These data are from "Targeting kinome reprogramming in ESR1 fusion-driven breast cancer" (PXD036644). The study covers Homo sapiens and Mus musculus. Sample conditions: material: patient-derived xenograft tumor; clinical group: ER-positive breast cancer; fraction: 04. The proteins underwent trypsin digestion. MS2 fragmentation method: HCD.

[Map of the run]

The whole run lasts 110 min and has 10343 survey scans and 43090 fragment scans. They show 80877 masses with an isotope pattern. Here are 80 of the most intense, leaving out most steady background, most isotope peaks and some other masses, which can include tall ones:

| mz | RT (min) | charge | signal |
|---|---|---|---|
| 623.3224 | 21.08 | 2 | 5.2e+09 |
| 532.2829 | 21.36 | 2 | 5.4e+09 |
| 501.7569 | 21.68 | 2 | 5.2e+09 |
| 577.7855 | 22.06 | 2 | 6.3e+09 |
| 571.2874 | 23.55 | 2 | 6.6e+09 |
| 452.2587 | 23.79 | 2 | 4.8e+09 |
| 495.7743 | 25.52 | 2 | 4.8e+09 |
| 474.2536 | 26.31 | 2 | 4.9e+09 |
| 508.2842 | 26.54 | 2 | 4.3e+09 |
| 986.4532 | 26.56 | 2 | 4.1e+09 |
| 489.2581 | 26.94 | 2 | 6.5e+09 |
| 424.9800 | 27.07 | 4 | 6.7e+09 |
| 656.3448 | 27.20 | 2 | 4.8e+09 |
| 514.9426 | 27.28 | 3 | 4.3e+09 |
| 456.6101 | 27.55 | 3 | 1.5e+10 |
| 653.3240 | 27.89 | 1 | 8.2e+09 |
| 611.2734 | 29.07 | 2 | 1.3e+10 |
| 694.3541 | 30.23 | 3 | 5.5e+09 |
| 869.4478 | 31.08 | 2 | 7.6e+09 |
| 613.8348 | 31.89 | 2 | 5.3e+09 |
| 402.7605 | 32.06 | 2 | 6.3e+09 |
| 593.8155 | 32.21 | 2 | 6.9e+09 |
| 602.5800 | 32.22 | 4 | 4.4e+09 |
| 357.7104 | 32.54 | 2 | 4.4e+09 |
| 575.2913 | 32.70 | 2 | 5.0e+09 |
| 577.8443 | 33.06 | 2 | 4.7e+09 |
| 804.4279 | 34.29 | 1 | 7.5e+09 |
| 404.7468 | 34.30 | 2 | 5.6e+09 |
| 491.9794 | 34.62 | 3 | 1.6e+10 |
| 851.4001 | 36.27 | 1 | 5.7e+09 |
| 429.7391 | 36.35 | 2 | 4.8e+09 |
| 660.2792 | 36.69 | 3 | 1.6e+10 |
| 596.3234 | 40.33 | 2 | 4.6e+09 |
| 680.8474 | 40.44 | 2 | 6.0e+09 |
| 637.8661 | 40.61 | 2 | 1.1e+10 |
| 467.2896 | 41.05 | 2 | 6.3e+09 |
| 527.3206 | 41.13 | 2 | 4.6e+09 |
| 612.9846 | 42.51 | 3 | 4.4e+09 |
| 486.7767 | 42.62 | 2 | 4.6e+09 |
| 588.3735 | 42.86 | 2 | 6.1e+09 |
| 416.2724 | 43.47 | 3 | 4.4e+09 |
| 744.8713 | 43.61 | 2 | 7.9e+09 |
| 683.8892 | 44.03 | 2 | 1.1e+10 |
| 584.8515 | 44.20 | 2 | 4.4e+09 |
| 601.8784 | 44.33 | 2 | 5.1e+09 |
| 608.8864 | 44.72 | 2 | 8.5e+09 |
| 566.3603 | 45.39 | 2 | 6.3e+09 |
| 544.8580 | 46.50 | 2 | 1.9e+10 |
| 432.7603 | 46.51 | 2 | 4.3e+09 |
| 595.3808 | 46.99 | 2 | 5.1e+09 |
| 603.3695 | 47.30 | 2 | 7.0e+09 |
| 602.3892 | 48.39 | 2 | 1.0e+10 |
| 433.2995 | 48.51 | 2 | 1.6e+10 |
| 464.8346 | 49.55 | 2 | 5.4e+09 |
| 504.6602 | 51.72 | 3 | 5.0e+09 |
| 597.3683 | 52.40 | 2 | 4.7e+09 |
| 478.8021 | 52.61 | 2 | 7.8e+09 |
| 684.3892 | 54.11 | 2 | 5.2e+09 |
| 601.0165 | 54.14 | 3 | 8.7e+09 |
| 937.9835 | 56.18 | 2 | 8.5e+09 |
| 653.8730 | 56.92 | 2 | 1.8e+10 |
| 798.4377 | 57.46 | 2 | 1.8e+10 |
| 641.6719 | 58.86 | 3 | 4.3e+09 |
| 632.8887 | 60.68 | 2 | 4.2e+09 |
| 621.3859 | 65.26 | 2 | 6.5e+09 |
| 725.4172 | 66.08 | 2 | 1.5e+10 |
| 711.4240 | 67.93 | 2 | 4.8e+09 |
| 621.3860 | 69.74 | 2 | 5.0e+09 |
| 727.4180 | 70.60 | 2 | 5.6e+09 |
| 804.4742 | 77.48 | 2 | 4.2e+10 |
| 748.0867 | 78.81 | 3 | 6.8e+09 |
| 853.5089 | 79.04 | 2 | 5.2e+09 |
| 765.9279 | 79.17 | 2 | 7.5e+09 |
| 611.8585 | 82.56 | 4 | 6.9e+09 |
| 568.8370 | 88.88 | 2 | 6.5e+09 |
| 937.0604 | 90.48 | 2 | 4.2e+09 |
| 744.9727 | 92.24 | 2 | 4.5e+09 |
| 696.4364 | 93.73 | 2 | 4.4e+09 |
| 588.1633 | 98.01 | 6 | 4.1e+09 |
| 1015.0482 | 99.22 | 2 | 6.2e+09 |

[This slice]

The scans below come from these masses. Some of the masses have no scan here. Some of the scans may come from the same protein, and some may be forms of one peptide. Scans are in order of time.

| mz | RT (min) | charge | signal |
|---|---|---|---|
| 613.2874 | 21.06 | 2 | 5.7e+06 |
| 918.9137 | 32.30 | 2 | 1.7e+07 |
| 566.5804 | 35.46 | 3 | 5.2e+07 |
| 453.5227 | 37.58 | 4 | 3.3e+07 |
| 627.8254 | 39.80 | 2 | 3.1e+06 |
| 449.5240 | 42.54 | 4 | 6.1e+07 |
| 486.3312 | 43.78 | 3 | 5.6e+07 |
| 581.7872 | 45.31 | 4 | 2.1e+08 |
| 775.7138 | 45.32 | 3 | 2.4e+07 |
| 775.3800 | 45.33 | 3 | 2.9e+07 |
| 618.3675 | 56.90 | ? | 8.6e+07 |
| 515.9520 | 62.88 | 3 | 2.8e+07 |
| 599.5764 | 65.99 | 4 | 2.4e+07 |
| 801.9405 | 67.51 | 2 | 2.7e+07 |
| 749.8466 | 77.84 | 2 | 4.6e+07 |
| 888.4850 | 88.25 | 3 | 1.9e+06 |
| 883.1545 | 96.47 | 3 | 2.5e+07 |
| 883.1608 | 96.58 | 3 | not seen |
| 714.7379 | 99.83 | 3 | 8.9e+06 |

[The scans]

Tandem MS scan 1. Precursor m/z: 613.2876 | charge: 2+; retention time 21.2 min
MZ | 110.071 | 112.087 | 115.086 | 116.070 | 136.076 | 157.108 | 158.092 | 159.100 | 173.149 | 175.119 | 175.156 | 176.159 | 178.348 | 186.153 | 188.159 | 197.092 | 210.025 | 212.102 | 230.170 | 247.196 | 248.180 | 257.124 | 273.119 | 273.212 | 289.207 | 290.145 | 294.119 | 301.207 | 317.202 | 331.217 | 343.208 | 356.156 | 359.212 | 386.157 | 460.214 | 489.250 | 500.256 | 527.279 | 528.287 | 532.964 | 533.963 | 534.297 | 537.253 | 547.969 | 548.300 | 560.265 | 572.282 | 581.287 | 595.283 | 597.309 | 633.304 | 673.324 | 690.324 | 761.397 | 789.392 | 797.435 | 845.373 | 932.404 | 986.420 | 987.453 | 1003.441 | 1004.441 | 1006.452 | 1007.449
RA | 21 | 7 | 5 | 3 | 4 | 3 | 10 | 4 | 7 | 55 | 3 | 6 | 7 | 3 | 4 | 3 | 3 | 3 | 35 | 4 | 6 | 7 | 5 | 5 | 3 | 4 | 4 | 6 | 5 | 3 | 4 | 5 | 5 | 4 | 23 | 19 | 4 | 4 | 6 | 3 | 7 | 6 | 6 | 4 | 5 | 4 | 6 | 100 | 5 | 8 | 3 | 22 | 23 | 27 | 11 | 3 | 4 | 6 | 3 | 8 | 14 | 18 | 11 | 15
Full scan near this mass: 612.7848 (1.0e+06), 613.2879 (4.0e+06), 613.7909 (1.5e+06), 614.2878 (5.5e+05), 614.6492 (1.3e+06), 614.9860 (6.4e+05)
First choice: [+229.1629]-SGDSGGVM[+15.9949]DR
ID confidence: 0.99
Protein: Peroxisomal ATPase PEX6 (PEX6, Q13608, Homo sapiens)
Fragment assignments: {"prec-64^2+": 581.287, "y1": 175.119, "intact tag": 230.170, "a7": 761.397, "b6": 690.324, "y7-64": 673.324, "b3": 489.250, "b7": 789.392, "y1-17": 158.092, "b9-64": 987.453, "R-17 immonium": 112.087, "b1": 317.202, "y2-17": 273.119, "y9-64": 845.373, "y2": 290.145, "a1": 289.207, "b5": 633.304, "y1-18": 157.108}

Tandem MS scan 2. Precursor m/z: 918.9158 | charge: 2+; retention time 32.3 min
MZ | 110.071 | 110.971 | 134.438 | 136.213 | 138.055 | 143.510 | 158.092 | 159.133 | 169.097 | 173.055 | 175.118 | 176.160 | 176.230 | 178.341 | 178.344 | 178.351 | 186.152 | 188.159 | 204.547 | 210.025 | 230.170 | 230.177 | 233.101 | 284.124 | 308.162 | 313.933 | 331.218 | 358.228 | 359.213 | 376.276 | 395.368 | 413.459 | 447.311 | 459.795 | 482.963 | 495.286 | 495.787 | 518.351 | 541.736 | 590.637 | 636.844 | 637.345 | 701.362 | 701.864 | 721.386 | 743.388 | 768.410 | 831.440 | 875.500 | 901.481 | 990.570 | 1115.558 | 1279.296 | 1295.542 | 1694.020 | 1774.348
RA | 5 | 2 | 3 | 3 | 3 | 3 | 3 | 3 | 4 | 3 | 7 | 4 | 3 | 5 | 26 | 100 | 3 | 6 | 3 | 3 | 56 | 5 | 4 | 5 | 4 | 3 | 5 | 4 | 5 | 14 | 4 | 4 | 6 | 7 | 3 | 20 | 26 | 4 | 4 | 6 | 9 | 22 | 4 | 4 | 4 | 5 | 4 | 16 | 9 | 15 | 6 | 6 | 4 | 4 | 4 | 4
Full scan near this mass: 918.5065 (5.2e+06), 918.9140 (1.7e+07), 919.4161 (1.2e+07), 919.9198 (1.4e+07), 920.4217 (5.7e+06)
First choice: unidentified

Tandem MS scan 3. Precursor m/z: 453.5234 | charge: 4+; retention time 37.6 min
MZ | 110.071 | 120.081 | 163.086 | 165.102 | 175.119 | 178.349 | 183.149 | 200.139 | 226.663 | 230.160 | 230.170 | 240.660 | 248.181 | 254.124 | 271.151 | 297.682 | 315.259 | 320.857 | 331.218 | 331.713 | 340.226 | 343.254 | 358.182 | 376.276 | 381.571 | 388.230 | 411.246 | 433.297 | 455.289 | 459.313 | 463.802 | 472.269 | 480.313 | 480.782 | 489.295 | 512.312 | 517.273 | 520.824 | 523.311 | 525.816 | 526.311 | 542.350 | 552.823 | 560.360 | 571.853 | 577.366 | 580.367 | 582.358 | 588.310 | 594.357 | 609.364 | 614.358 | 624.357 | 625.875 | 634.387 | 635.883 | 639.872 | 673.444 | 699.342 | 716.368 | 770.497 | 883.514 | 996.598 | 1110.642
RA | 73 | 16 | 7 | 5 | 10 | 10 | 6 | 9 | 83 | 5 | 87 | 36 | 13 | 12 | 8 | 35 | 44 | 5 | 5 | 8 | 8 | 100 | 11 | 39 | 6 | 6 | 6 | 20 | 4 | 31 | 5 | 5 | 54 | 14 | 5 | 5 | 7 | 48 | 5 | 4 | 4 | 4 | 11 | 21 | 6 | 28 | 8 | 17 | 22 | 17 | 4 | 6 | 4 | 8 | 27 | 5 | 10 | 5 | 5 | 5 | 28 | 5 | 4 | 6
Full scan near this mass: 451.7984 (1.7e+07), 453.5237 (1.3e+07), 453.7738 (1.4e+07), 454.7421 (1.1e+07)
First choice: [+229.1629]-LHNINRPLTM[+15.9949]K[+229.1629]
ID confidence: 0.99
Protein: Trans-acting T-cell-specific transcription factor GATA-3 (GATA3, P23771, Homo sapiens)
Fragment assignments: {"b1": 343.254, "intact tag": 230.170, "H immonium": 110.071, "b2": 480.313, "y7-64^2+": 520.824, "a1": 315.259, "y1": 376.276, "b2^2+": 240.660, "b3^2+": 297.682, "y2-64": 459.313, "y5-64": 770.497, "y8-64^2+": 577.366, "y3-64": 560.360, "b3": 594.357, "b6-17^2+": 480.782, "y7^2+": 552.823, "internal NR": 271.151, "b5^2+": 411.246, "y2": 523.311, "b6^2+": 489.295, "b9-18^2+": 635.883, "y4-64": 673.444, "y8^2+": 609.364, "y3": 624.357}

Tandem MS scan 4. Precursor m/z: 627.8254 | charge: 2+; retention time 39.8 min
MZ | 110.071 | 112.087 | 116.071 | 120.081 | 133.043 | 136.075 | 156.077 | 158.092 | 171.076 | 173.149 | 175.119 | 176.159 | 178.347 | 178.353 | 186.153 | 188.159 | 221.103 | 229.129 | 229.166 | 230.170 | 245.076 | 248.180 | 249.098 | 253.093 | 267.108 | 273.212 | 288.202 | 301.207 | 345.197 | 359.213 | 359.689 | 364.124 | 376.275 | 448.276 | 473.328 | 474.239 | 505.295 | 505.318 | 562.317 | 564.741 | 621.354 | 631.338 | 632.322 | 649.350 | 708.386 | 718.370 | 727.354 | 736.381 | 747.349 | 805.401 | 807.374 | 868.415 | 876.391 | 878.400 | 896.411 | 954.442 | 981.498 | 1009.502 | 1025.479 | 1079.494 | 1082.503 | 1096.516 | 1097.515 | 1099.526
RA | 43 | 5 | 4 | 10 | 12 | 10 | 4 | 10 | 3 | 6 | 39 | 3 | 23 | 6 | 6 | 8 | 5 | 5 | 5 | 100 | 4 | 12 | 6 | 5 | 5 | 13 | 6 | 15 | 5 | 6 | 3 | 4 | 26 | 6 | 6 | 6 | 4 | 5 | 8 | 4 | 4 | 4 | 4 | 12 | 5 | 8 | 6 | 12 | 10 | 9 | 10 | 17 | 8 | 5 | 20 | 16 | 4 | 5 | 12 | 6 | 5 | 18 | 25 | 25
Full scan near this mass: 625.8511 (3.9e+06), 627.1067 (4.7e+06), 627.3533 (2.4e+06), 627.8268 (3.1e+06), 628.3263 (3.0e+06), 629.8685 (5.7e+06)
First choice: [+229.1629]-AFGGSSC[+57.0215]LAR
ID confidence: 0.99
Protein: Zinc finger protein 771 (ZNF771, Q7L3S4, Homo sapiens)
Fragment assignments: {"intact tag": 230.170, "y1": 175.119, "b7": 896.411, "a7": 868.415, "y9": 954.442, "b1": 301.207, "a1": 273.212, "C(cam) immonium": 133.043, "b6": 736.381, "b5": 649.350, "F immonium": 120.081, "y8": 807.374, "y1-17": 158.092, "b4": 562.317, "b6-18": 718.370, "b2": 448.276, "y2-17": 229.129, "b7-18": 878.400, "a6": 708.386, "R-17 immonium": 112.087, "b8": 1009.502, "b5-18": 631.338, "b3": 505.295, "a8": 981.498, "a5": 621.354}

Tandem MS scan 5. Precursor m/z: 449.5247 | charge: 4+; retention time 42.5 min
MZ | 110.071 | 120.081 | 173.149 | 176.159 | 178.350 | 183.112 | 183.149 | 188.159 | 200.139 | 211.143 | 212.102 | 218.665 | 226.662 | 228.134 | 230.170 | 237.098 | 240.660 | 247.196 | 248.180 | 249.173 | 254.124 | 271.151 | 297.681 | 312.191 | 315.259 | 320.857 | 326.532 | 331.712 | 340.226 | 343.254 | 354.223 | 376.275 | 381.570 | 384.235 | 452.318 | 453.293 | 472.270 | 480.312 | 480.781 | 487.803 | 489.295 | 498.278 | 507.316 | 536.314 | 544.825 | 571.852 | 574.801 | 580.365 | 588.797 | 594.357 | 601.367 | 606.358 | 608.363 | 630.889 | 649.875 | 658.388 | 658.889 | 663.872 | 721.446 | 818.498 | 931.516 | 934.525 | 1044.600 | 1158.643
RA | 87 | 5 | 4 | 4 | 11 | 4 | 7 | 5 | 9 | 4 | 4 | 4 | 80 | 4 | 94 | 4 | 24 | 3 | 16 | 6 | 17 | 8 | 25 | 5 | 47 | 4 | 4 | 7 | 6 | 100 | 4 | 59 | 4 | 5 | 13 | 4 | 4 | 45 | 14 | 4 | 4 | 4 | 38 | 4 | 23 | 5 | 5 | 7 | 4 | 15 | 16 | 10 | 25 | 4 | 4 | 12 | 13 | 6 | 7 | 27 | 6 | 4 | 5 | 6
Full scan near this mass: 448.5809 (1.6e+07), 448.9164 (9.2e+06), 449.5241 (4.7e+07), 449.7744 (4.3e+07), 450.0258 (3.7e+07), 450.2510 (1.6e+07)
Relative to scan 3, this peptide measures about 15.99 Da lighter. Recurring here: scan 3's b1, b2, b2^2+, b3, b3^2+, b6^2+ and y1. Moved by the same mass, divided by the ion's charge: scan 3's y2 to 507.316, y3 to 608.363, y7^2+ to 544.825, y8^2+ to 601.367.
First choice: [+229.1629]-LHNINRPLTMK[+229.1629]
ID confidence: 0.99
Protein: Trans-acting T-cell-specific transcription factor GATA-3 (GATA3, P23771, Homo sapiens)
Fragment assignments: {"b1": 343.254, "intact tag": 230.170, "H immonium": 110.071, "y1": 376.275, "a1": 315.259, "b2": 480.312, "y2": 507.316, "y5": 818.498, "b3^2+": 297.681, "y3": 608.363, "b2^2+": 240.660, "y7^2+": 544.825, "y8^2+": 601.367, "b3": 594.357, "b6-17^2+": 480.781, "a2": 452.318, "y9^2+ M+1": 658.889, "y9^2+": 658.388, "internal NI-28": 200.139, "internal NR": 271.151, "internal PL-28": 183.149, "y4": 721.446, "internal INR": 384.235, "internal PLT": 312.191, "y6^2+": 487.803, "b6^3+": 326.532, "y9-17^2+": 649.875, "internal PL": 211.143, "internal NINR": 498.278, "b6^2+": 489.295, "b4^2+": 354.223, "internal NI": 228.134, "y7-17^2+": 536.314}

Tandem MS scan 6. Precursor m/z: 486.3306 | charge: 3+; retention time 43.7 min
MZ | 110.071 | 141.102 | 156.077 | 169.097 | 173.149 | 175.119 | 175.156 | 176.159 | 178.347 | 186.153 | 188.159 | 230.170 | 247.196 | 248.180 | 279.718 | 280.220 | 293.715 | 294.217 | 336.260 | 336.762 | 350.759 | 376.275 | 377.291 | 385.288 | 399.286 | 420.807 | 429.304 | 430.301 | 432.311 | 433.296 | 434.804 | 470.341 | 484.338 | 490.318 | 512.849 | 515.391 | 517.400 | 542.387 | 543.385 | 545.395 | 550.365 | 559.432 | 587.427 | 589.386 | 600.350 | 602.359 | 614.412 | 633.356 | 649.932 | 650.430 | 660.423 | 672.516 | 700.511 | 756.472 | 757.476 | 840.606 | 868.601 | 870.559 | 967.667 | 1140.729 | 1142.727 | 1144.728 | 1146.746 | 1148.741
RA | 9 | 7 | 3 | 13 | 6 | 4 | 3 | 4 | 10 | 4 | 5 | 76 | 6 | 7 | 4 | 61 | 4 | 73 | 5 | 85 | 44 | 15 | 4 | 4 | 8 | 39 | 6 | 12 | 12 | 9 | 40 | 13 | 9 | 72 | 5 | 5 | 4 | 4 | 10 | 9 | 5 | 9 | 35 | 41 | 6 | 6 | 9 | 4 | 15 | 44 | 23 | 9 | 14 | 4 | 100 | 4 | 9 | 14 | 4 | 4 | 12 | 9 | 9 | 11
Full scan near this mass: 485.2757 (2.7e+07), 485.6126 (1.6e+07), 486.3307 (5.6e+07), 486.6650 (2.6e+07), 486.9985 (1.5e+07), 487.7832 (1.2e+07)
First choice: [+229.1629]-K[+229.1629]IPAVGGK[+229.1629]
ID confidence: 0.99
Protein: AT-rich interactive domain-containing protein 2 (ARID2, Q68CP9, Homo sapiens)
Fragment assignments: {"y6": 757.476, "intact tag": 230.170, "b1^2+": 294.217, "y3": 490.318, "b2^2+": 350.759, "y4": 589.386, "b4^2+": 434.804, "b1": 587.427, "y5": 660.423, "y1": 376.275, "b2": 700.511, "y7": 870.559, "internal PA": 169.097, "y2": 433.296, "a2": 672.516, "b5^2+": 484.338, "a1": 559.432, "b4": 868.601, "b3^2+": 399.286, "internal PA-28": 141.102, "b6^2+": 512.849, "a4": 840.606, "b5": 967.667}

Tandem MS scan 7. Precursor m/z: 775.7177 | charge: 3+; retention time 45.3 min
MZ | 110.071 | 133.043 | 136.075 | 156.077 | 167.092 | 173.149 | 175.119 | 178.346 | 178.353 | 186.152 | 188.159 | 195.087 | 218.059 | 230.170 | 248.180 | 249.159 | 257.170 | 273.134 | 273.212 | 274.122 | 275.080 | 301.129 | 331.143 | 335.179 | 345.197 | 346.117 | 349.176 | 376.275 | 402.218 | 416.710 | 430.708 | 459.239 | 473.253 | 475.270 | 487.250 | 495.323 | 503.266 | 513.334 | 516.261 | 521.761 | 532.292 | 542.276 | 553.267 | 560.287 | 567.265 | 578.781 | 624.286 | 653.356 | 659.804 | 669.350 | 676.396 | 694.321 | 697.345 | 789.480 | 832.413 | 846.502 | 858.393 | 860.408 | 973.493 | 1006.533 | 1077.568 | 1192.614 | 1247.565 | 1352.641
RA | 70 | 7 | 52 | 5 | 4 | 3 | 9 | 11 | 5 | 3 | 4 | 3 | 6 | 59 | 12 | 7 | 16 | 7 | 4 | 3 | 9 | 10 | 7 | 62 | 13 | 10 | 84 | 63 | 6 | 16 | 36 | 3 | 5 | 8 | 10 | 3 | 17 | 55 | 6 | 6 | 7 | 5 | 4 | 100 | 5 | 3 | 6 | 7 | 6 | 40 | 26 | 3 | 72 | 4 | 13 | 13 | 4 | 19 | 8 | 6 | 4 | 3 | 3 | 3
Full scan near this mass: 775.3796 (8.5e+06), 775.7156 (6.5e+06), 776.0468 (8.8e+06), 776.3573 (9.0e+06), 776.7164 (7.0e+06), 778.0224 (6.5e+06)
First choice: [+229.1629]-DGTGHYLC[+57.0215]NAC[+57.0215]GLYHK[+229.1629] at M+1
ID confidence: 0.99
Protein: Trans-acting T-cell-specific transcription factor GATA-3 (GATA3, P23771, Homo sapiens) (or a close relative)
Fragment assignments: {"b4": 560.287, "b5^2+": 349.176, "b5": 697.345, "H immonium": 110.071, "y1": 376.275, "intact tag": 230.170, "y2": 513.334, "Y immonium": 136.075, "a5": 669.350, "b6^2+": 430.708, "y3": 676.396, "b6": 860.408, "b3": 503.266, "y2^2+": 257.170, "y5": 846.502, "a6": 832.413, "b1": 345.197, "internal C[+57.0215]NA": 346.117, "internal HY": 301.129, "b7^2+": 487.250, "internal C[+57.0215]N": 275.080, "a3": 475.270, "b7": 973.493, "internal HY-28": 273.134, "C(cam) immonium": 133.043, "internal C[+57.0215]GL": 331.143, "a4": 532.292, "b9^2+": 624.286, "y6": 1006.533, "internal C[+57.0215]G": 218.059, "b10^2+": 659.804, "b2": 402.218, "b4-18": 542.276, "b8^2+": 567.265, "y7": 1077.568, "internal GH-28": 167.092, "y4": 789.480, "y2-18": 495.323, "internal LC[+57.0215]": 274.122, "internal GH": 195.087, "b9": 1247.565}

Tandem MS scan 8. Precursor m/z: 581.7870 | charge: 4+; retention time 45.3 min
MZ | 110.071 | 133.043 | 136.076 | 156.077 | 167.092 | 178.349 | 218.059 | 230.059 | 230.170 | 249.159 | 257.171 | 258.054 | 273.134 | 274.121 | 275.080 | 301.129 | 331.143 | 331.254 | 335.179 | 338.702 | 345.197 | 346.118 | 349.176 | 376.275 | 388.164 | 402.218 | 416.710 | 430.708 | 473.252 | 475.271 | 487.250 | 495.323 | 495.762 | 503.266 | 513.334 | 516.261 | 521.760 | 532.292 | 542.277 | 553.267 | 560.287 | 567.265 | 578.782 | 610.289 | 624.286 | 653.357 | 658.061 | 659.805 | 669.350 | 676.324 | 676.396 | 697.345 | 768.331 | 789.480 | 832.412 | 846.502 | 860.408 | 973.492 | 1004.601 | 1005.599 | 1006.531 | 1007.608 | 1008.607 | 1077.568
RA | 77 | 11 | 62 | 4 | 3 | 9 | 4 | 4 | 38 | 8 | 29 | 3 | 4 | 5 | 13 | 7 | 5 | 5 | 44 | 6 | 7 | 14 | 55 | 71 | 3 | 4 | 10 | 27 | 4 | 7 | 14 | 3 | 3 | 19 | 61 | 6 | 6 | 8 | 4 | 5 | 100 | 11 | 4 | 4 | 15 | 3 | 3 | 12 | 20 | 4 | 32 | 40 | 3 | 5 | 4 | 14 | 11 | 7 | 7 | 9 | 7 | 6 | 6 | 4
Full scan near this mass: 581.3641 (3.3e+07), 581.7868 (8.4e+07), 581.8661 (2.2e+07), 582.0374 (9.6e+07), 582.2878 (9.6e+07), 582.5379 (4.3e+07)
First choice: [+229.1629]-DGTGHYLC[+57.0215]NAC[+57.0215]GLYHK[+229.1629]
ID confidence: 0.99
Protein: Trans-acting T-cell-specific transcription factor GATA-3 (GATA3, P23771, Homo sapiens) (or a close relative)
Fragment assignments: {"b4": 560.287, "H immonium": 110.071, "y1": 376.275, "Y immonium": 136.076, "y2": 513.334, "b5^2+": 349.176, "b5": 697.345, "intact tag": 230.170, "y3": 676.396, "y2^2+": 257.171, "b6^2+": 430.708, "a5": 669.350, "b3": 503.266, "b9^2+": 624.286, "y5": 846.502, "b7^2+": 487.250, "internal C[+57.0215]NA": 346.118, "internal C[+57.0215]N": 275.080, "b10^2+": 659.805, "C(cam) immonium": 133.043, "b8^2+": 567.265, "b6": 860.408, "a4": 532.292, "b1": 345.197, "y6": 1006.531, "a3": 475.271, "internal HY": 301.129, "b7": 973.492, "y3^2+": 338.702, "internal C[+57.0215]GL": 331.143, "y4": 789.480, "internal LC[+57.0215]": 274.121, "b4-18": 542.277, "b2": 402.218, "a6": 832.412, "y9^2+": 676.324, "internal HY-28": 273.134, "internal C[+57.0215]G": 218.059, "y7": 1077.568, "b12^2+": 768.331, "internal LC[+57.0215]N": 388.164, "y2-18": 495.323}

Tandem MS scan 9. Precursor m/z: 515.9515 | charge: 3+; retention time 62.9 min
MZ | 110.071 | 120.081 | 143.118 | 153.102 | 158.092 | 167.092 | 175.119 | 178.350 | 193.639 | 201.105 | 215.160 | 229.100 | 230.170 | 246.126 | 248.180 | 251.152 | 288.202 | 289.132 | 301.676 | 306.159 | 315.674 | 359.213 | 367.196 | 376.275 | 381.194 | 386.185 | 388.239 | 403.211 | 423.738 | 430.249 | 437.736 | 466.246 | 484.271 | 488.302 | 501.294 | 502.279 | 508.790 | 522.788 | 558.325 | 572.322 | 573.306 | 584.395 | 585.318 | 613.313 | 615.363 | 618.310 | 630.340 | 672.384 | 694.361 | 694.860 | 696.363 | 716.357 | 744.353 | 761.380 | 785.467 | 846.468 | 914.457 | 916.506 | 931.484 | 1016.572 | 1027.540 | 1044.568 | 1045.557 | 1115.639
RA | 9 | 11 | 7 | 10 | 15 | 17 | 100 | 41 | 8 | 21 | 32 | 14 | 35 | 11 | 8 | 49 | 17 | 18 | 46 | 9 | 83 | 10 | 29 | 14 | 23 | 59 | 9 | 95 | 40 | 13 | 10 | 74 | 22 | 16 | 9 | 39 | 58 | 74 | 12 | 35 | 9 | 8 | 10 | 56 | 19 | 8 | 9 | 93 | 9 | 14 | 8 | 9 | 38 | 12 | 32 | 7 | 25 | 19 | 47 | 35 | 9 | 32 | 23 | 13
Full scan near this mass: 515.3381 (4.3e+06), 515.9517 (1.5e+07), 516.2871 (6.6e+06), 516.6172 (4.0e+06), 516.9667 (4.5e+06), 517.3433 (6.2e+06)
First choice: [+229.1629]-RDEMLGLVPMR
ID confidence: 0.99
Protein: DNA repair protein RAD50 (RAD50, Q92878, Homo sapiens)
Fragment assignments: {"y1": 175.119, "y3": 403.211, "y6": 672.384, "b3^2+": 315.674, "b6^2+": 466.246, "b7^2+": 522.788, "y3-17": 386.185, "b3-17": 613.313, "b2^2+": 251.152, "b6": 931.484, "y4": 502.279, "b4-17": 744.353, "a7": 1016.572, "b8^2+": 572.322, "intact tag": 230.170, "b7": 1044.568, "y7": 785.467, "b6-17": 914.457, "b4^2+": 381.194, "y9": 1045.557, "b2-17": 484.271, "internal PM-28": 201.105, "y8": 916.506, "y5": 615.363, "y2-17": 289.132, "y1-17": 158.092, "internal PM": 229.100, "b4": 761.380, "b5^2+": 437.736, "b2": 501.294, "y2": 306.159, "b3": 630.340, "b7-17": 1027.540, "b1^2+": 193.639}

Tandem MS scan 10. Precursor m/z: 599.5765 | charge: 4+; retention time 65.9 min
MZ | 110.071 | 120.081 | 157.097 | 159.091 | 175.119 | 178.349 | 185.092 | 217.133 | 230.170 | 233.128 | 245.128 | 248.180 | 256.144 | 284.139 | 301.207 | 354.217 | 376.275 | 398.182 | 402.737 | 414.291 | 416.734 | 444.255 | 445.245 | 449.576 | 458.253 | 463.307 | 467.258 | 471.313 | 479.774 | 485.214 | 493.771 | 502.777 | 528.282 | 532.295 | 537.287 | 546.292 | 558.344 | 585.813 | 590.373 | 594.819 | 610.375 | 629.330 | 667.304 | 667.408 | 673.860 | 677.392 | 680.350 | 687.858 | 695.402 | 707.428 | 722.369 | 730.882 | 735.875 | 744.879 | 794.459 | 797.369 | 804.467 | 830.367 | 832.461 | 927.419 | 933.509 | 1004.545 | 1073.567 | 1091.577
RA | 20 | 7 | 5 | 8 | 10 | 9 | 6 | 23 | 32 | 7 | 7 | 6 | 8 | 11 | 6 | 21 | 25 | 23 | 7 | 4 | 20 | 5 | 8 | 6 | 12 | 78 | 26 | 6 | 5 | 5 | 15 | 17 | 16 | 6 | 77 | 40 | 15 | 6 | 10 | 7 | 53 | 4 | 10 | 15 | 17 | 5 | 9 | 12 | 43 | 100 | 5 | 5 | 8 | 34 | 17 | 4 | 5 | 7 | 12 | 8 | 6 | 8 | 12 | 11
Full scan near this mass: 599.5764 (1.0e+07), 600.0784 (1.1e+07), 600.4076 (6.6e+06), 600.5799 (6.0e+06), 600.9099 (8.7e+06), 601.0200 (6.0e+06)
First choice: [+229.1629]-ALGSHHTASPWNLSPFSK[+229.1629]
ID confidence: 0.99
Protein: Trans-acting T-cell-specific transcription factor GATA-3 (GATA3, P23771, Homo sapiens)
Fragment assignments: {"y4": 707.428, "y2": 463.307, "b9-18^2+": 537.287, "y3": 610.375, "b5": 695.402, "b9^2+": 546.292, "b12^2+": 744.879, "intact tag": 230.170, "b7^2+": 467.258, "y1": 376.275, "internal PF-28": 217.133, "internal PWN": 398.182, "y4^2+": 354.217, "H immonium": 110.071, "b6^2+": 416.734, "b8^2+": 502.777, "y5": 794.459, "b8-18^2+": 493.771, "a5": 667.408, "b4": 558.344, "b9-18": 1073.567, "b11^2+": 687.858, "b7-18^2+": 458.253, "b6": 832.461, "internal PW": 284.139, "b9": 1091.577, "b12-18^2+": 735.875, "internal LSPF": 445.245, "internal PW-28": 256.144, "b8": 1004.545, "W immonium": 159.091, "b10^2+": 594.819, "internal PF": 245.128, "F immonium": 120.081, "b7": 933.509, "internal SP": 185.092, "b3": 471.313, "b1": 301.207, "b10-18^2+": 585.813, "b5-18": 677.392, "internal SPWN": 485.214, "a6": 804.467, "internal SP-28": 157.097, "b2": 414.291}

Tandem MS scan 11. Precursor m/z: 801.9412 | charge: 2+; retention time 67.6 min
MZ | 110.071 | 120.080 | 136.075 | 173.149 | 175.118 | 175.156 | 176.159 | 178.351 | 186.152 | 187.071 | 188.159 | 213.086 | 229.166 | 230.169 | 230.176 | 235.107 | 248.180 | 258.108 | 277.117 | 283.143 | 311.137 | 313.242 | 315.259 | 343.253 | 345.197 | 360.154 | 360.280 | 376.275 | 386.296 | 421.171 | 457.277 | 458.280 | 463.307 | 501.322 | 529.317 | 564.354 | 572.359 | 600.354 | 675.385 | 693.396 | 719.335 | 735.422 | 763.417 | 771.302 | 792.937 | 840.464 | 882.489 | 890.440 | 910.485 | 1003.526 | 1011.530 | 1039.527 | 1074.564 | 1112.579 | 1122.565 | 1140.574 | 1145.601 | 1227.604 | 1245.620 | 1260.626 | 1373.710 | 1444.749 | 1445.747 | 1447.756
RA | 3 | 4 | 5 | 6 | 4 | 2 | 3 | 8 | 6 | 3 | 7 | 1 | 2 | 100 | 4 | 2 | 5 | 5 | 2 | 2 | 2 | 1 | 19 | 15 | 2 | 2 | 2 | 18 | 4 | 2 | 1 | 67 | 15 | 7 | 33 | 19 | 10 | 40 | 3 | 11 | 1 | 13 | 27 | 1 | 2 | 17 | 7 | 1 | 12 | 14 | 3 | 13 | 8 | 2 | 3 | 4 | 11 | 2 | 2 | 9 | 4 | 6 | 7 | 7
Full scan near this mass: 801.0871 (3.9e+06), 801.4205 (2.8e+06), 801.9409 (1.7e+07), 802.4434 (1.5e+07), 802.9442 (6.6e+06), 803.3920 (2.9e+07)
First choice: [+229.1629]-IDAAYFETSK[+229.1629]
ID confidence: 0.99
Protein: Gamma-tubulin complex component 3 (TUBGCP3, Q96CW5, Homo sapiens)
Fragment assignments: {"intact tag": 230.169, "b2": 458.280, "b4": 600.354, "b3": 529.317, "b5": 763.417, "y3": 564.354, "a1": 315.259, "y1": 376.275, "y5": 840.464, "b1": 343.253, "y2": 463.307, "y6": 1003.526, "b7": 1039.527, "a5": 735.422, "b6": 910.485, "y4": 693.396, "y8": 1145.601, "a4": 572.359, "y9": 1260.626, "y7": 1074.564, "a3": 501.322, "a6": 882.489, "internal DAA": 258.108, "Y immonium": 136.075, "b8": 1140.574, "F immonium": 120.080, "a7": 1011.530, "b8-18": 1122.565, "internal DA": 187.071, "y4-18": 675.385, "internal FE": 277.117, "internal YF-28": 283.143, "prec-18^2+": 792.937, "internal AY": 235.107, "internal DAAY": 421.171, "b9": 1227.604, "internal YF": 311.137, "a8": 1112.579}

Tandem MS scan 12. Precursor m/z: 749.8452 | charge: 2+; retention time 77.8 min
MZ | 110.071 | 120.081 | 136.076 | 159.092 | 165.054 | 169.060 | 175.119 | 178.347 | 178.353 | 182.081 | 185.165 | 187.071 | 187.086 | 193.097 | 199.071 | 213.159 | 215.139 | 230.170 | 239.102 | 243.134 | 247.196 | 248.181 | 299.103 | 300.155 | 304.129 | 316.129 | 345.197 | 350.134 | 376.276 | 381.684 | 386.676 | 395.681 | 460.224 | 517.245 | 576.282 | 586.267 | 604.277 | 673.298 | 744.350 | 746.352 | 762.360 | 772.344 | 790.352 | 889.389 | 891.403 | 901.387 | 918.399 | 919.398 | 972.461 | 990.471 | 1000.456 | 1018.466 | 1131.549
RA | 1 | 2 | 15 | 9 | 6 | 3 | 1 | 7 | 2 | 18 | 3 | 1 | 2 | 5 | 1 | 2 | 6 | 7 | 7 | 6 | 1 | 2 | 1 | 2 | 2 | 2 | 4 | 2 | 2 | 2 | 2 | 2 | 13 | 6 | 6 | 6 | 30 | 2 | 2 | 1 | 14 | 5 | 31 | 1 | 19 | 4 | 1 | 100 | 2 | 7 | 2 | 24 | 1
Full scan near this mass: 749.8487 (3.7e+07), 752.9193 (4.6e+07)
First choice: [+229.1629]-DDGSWEVIEGY
ID confidence: 0.99
Protein: Glutamate dehydrogenase 2, mitochondrial (GLUD2, P49448, Homo sapiens) (or a close relative)
Fragment assignments: {"b6": 919.398, "b5": 790.352, "b4": 604.277, "b7": 1018.466, "a6": 891.403, "y1": 182.081, "Y immonium": 136.076, "a5": 762.360, "b2": 460.224, "W immonium": 159.092, "y2": 239.102, "intact tag": 230.170, "a7": 990.471, "b3": 517.245, "a4": 576.282, "b4-18": 586.267, "internal IE-28": 215.139, "internal IE": 243.134, "b5-18": 772.344, "b1": 345.197, "b6-18": 901.387, "internal VI-28": 185.165, "internal EG-18": 169.060, "y3-18": 350.134, "b7-18": 1000.456, "internal IEG": 300.155, "internal VI": 213.159, "internal WE": 316.129, "b8": 1131.549, "internal EG": 187.071}

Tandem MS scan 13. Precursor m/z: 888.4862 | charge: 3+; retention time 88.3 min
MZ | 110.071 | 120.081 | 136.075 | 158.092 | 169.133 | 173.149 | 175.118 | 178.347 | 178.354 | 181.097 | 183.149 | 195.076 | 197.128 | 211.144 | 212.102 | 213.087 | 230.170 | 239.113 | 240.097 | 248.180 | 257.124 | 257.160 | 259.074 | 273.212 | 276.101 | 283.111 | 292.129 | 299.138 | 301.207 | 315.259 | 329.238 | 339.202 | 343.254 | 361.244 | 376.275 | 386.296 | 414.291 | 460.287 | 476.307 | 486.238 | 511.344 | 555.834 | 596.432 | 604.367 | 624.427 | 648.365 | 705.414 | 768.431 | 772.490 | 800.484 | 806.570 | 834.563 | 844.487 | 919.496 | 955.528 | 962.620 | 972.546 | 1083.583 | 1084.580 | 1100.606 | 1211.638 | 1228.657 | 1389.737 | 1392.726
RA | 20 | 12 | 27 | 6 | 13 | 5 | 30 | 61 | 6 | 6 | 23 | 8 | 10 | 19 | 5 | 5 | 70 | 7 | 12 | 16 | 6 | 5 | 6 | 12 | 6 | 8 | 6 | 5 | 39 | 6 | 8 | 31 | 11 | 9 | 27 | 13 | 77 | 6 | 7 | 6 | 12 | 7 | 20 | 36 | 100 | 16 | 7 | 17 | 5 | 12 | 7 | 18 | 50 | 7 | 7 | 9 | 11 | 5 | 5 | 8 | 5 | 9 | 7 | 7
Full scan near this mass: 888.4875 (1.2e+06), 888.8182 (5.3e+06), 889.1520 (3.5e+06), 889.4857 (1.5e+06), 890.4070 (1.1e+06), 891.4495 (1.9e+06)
First choice: [+229.1629]-AIPLPIQM[+15.9949]YYQQQPVSTSVVR
ID confidence: 0.99
Protein: AT-rich interactive domain-containing protein 2 (ARID2, Q68CP9, Homo sapiens)
Fragment assignments: {"b4": 624.427, "b2": 414.291, "intact tag": 230.170, "y8": 844.487, "b1": 301.207, "internal PIQ": 339.202, "y1": 175.118, "Y immonium": 136.075, "internal IP-28": 183.149, "a4": 596.432, "internal IP": 211.144, "b6": 834.563, "y6": 648.365, "internal PV-28": 169.133, "a2": 386.296, "b3": 511.344, "a1": 273.212, "y9": 972.546, "internal PV": 197.128, "b7": 962.620, "y11": 1228.657, "y10": 1100.606, "y9-17": 955.528, "a6": 806.570, "internal YQ": 292.129, "y1-17": 158.092, "internal QM[+15.9949]": 276.101, "internal QQ": 257.124, "y4": 460.287, "internal PIQM[+15.9949]": 486.238, "y10-17 M+1": 1084.580, "y11-17": 1211.638, "y10-17": 1083.583, "y2-17": 257.160}

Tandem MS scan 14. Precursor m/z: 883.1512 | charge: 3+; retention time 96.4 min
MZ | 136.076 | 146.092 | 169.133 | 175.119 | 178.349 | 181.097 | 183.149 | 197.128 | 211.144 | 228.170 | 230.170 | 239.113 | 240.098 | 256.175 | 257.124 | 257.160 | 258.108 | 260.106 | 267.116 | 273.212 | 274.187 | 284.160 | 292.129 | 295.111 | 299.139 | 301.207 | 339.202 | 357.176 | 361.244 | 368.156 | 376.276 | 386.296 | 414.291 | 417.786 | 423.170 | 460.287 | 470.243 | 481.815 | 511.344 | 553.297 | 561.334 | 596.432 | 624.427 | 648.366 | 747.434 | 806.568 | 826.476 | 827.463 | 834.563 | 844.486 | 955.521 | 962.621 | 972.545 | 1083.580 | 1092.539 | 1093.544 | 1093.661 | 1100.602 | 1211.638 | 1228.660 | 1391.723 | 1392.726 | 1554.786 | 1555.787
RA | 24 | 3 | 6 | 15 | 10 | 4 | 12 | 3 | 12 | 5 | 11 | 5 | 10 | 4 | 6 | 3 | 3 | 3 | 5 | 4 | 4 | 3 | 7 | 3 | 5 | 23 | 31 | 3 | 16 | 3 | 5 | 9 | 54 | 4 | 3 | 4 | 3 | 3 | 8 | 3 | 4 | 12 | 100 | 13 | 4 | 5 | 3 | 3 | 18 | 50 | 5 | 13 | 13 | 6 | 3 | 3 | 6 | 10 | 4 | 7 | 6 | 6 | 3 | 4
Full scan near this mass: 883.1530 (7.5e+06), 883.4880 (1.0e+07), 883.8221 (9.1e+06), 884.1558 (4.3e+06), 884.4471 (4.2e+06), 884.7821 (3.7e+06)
Relative to scan 13, the neutral mass is about 16.01 Da lighter. Shared peaks include scan 13's b7, y1, y4, y6, y8, y9, y10 and y11.
First choice: [+229.1629]-AIPLPIQMYYQQQPVSTSVVR
ID confidence: 0.99
Protein: AT-rich interactive domain-containing protein 2 (ARID2, Q68CP9, Homo sapiens)
Fragment assignments: {"b4": 624.427, "b2": 414.291, "y8": 844.486, "internal PIQ": 339.202, "Y immonium": 136.076, "b1": 301.207, "b6": 834.563, "y1": 175.119, "b7": 962.621, "y6": 648.366, "y9": 972.545, "internal IP-28": 183.149, "a4": 596.432, "internal IP": 211.144, "intact tag": 230.170, "y10": 1100.602, "a2": 386.296, "b3": 511.344, "internal YQ": 292.129, "y11": 1228.660, "y12 M+1": 1392.726, "b8": 1093.661, "internal QQ": 257.124, "internal PV-28": 169.133, "y12": 1391.723, "y10-17": 1083.580, "a6": 806.568, "y9-17": 955.521, "internal MY-28": 267.116, "a1": 273.212, "y2-18": 256.175, "y11-17": 1211.638, "y4": 460.287, "y13 M+1": 1555.787, "y5": 561.334, "y7": 747.434, "y2": 274.187, "internal QM": 260.106, "y2-17": 257.160, "y8-17": 827.463, "internal PV": 197.128, "internal PVS": 284.160, "y13": 1554.786, "internal MY": 295.111, "internal PIQM": 470.243, "internal QMY": 423.170, "y8-18": 826.476}

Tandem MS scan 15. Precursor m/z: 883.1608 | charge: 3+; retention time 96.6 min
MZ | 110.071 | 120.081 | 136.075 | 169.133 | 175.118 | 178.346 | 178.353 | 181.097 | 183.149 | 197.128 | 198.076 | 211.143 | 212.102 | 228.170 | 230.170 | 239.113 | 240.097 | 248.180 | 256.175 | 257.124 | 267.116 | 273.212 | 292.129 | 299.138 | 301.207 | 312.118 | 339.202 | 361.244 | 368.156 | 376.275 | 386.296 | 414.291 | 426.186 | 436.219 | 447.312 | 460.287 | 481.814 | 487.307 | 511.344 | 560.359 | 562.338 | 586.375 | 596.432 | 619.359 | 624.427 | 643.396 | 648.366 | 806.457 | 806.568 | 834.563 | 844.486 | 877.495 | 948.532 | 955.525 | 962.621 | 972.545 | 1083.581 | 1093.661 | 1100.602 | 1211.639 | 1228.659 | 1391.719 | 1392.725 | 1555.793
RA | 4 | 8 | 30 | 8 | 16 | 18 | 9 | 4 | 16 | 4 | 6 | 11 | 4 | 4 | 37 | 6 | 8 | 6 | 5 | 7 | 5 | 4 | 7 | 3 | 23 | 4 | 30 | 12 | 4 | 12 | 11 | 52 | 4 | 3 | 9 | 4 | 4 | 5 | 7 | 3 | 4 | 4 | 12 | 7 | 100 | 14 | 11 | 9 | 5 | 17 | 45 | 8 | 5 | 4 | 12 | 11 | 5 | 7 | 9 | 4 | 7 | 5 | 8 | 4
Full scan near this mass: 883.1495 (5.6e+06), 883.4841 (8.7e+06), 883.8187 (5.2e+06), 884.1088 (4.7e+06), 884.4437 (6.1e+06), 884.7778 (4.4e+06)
The same precursor as scan 14 and at about the same time. The peaks in common include that scan's y1, y4, y6, y8, y9, y10, y11 and y12.
First choice: [+229.1629]-AIPLPIQMYYQQQPVSTSVVR
ID confidence: 0.90
Protein: AT-rich interactive domain-containing protein 2 (ARID2, Q68CP9, Homo sapiens)
Fragment assignments: {"b4": 624.427, "b2": 414.291, "y8": 844.486, "intact tag": 230.170, "internal PIQ": 339.202, "Y immonium": 136.075, "b1": 301.207, "b6": 834.563, "internal IP-28": 183.149, "y1": 175.118, "b7": 962.621, "a4": 596.432, "y9": 972.545, "y6": 648.366, "internal IP": 211.143, "a2": 386.296, "y10": 1100.602, "internal PV-28": 169.133, "y12 M+1": 1392.725, "b8": 1093.661, "internal QQ": 257.124, "internal YQ": 292.129, "y11": 1228.659, "b3": 511.344, "y10-17": 1083.581, "y12": 1391.719, "a6": 806.568, "y2-18": 256.175, "internal PV": 197.128, "a1": 273.212, "y4": 460.287, "y11-17": 1211.639, "y9-17": 955.525}

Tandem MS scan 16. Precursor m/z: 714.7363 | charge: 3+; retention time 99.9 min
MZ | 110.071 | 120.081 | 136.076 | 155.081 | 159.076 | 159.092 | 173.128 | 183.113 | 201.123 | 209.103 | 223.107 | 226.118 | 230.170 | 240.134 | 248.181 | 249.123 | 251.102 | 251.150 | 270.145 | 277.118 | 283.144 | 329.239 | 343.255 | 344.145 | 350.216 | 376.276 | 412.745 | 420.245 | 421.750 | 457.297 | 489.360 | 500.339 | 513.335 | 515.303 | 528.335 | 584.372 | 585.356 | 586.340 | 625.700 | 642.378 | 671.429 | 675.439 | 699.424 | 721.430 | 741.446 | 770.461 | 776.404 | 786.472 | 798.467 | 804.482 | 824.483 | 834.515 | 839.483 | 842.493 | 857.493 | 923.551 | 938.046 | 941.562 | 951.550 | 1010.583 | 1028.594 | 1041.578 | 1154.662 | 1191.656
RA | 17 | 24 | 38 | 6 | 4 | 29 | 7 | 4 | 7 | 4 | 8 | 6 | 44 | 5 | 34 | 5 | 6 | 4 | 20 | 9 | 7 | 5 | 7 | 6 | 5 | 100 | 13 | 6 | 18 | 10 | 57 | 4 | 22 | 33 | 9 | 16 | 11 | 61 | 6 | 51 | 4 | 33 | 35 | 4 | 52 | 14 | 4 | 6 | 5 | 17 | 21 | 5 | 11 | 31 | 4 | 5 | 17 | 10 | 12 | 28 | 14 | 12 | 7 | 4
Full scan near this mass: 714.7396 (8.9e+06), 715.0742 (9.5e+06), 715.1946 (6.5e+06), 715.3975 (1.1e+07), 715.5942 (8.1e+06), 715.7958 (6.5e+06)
First choice: [+229.1629]-LNAGGVTVSYFEWLK[+229.1629]
ID confidence: 0.99
Protein: Glutamate dehydrogenase 2, mitochondrial (GLUD2, P49448, Homo sapiens) (or a close relative)
Fragment assignments: {"y1": 376.276, "y2": 489.360, "b6": 741.446, "b5": 642.378, "intact tag": 230.170, "Y immonium": 136.076, "y3": 675.439, "b7": 842.493, "W immonium": 159.092, "b9-18": 1010.583, "F immonium": 120.081, "b7-18": 824.483, "y4": 804.482, "b9": 1028.594, "y5": 951.550, "b4": 585.356, "b8": 941.562, "b2": 457.297, "b3": 528.335, "internal FE": 277.118, "internal SY-28": 223.107, "internal VT": 201.123, "b1": 343.255, "internal VT-28": 173.128, "y4-18": 786.472, "internal SY": 251.102, "b8-18": 923.551, "internal FE-28": 249.123, "a3": 500.339, "internal VT-18": 183.113, "b10": 1191.656}

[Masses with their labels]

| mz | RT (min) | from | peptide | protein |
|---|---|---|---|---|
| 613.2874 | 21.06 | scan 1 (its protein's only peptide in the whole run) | [+229.1629]-SGDSGGVM[+15.9949]DR | PEX6 (rests on one peptide) |
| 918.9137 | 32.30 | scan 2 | unlabelled | - |
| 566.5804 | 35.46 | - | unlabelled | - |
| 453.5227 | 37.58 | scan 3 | [+229.1629]-LHNINRPLTM[+15.9949]K[+229.1629] | GATA3 |
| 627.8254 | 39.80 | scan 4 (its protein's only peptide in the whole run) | [+229.1629]-AFGGSSC[+57.0215]LAR | ZNF771 (rests on one peptide) |
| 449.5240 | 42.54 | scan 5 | [+229.1629]-LHNINRPLTMK[+229.1629] | GATA3 |
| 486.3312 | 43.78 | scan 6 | [+229.1629]-K[+229.1629]IPAVGGK[+229.1629] | ARID2 |
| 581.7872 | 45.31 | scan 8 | [+229.1629]-DGTGHYLC[+57.0215]NAC[+57.0215]GLYHK[+229.1629] | GATA3 (or a close relative) |
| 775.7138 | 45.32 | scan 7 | [+229.1629]-DGTGHYLC[+57.0215]NAC[+57.0215]GLYHK[+229.1629] at M+1 | GATA3 (or a close relative) |
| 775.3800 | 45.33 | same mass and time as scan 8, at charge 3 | [+229.1629]-DGTGHYLC[+57.0215]NAC[+57.0215]GLYHK[+229.1629] | GATA3 (or a close relative) |
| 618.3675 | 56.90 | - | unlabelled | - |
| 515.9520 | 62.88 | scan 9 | [+229.1629]-RDEMLGLVPMR | RAD50 |
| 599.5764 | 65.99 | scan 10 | [+229.1629]-ALGSHHTASPWNLSPFSK[+229.1629] | GATA3 |
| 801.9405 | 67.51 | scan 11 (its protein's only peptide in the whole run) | [+229.1629]-IDAAYFETSK[+229.1629] | TUBGCP3 (rests on one peptide) |
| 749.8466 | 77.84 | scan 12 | [+229.1629]-DDGSWEVIEGY | GLUD2 (or a close relative) |
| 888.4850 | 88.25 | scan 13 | [+229.1629]-AIPLPIQM[+15.9949]YYQQQPVSTSVVR | ARID2 |
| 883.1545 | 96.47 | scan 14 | [+229.1629]-AIPLPIQMYYQQQPVSTSVVR | ARID2 |
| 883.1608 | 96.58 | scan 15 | [+229.1629]-AIPLPIQMYYQQQPVSTSVVR | ARID2 |
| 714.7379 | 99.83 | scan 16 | [+229.1629]-LNAGGVTVSYFEWLK[+229.1629] | GLUD2 (or a close relative) |

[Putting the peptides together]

- Scans 3, 5, 7, 8 and 10: 3 peptides of Trans-acting T-cell-specific transcription factor GATA-3 (GATA3, P23771, Homo sapiens). These scans cover residues 102-119, 277-292 and 347-357 of its 443 residues. 1 of the peptides could also come from a close relative.
- Scans 6, 13, 14 and 15: 2 peptides of AT-rich interactive domain-containing protein 2 (ARID2, Q68CP9, Homo sapiens). These scans cover residues 36-43 and 603-623 of its 1835 residues.
- Scans 12 and 16: 2 peptides of Glutamate dehydrogenase 2, mitochondrial (GLUD2, P49448, Homo sapiens). These scans cover residues 125-135 and 430-444 of its 558 residues. Each could also come from a close relative.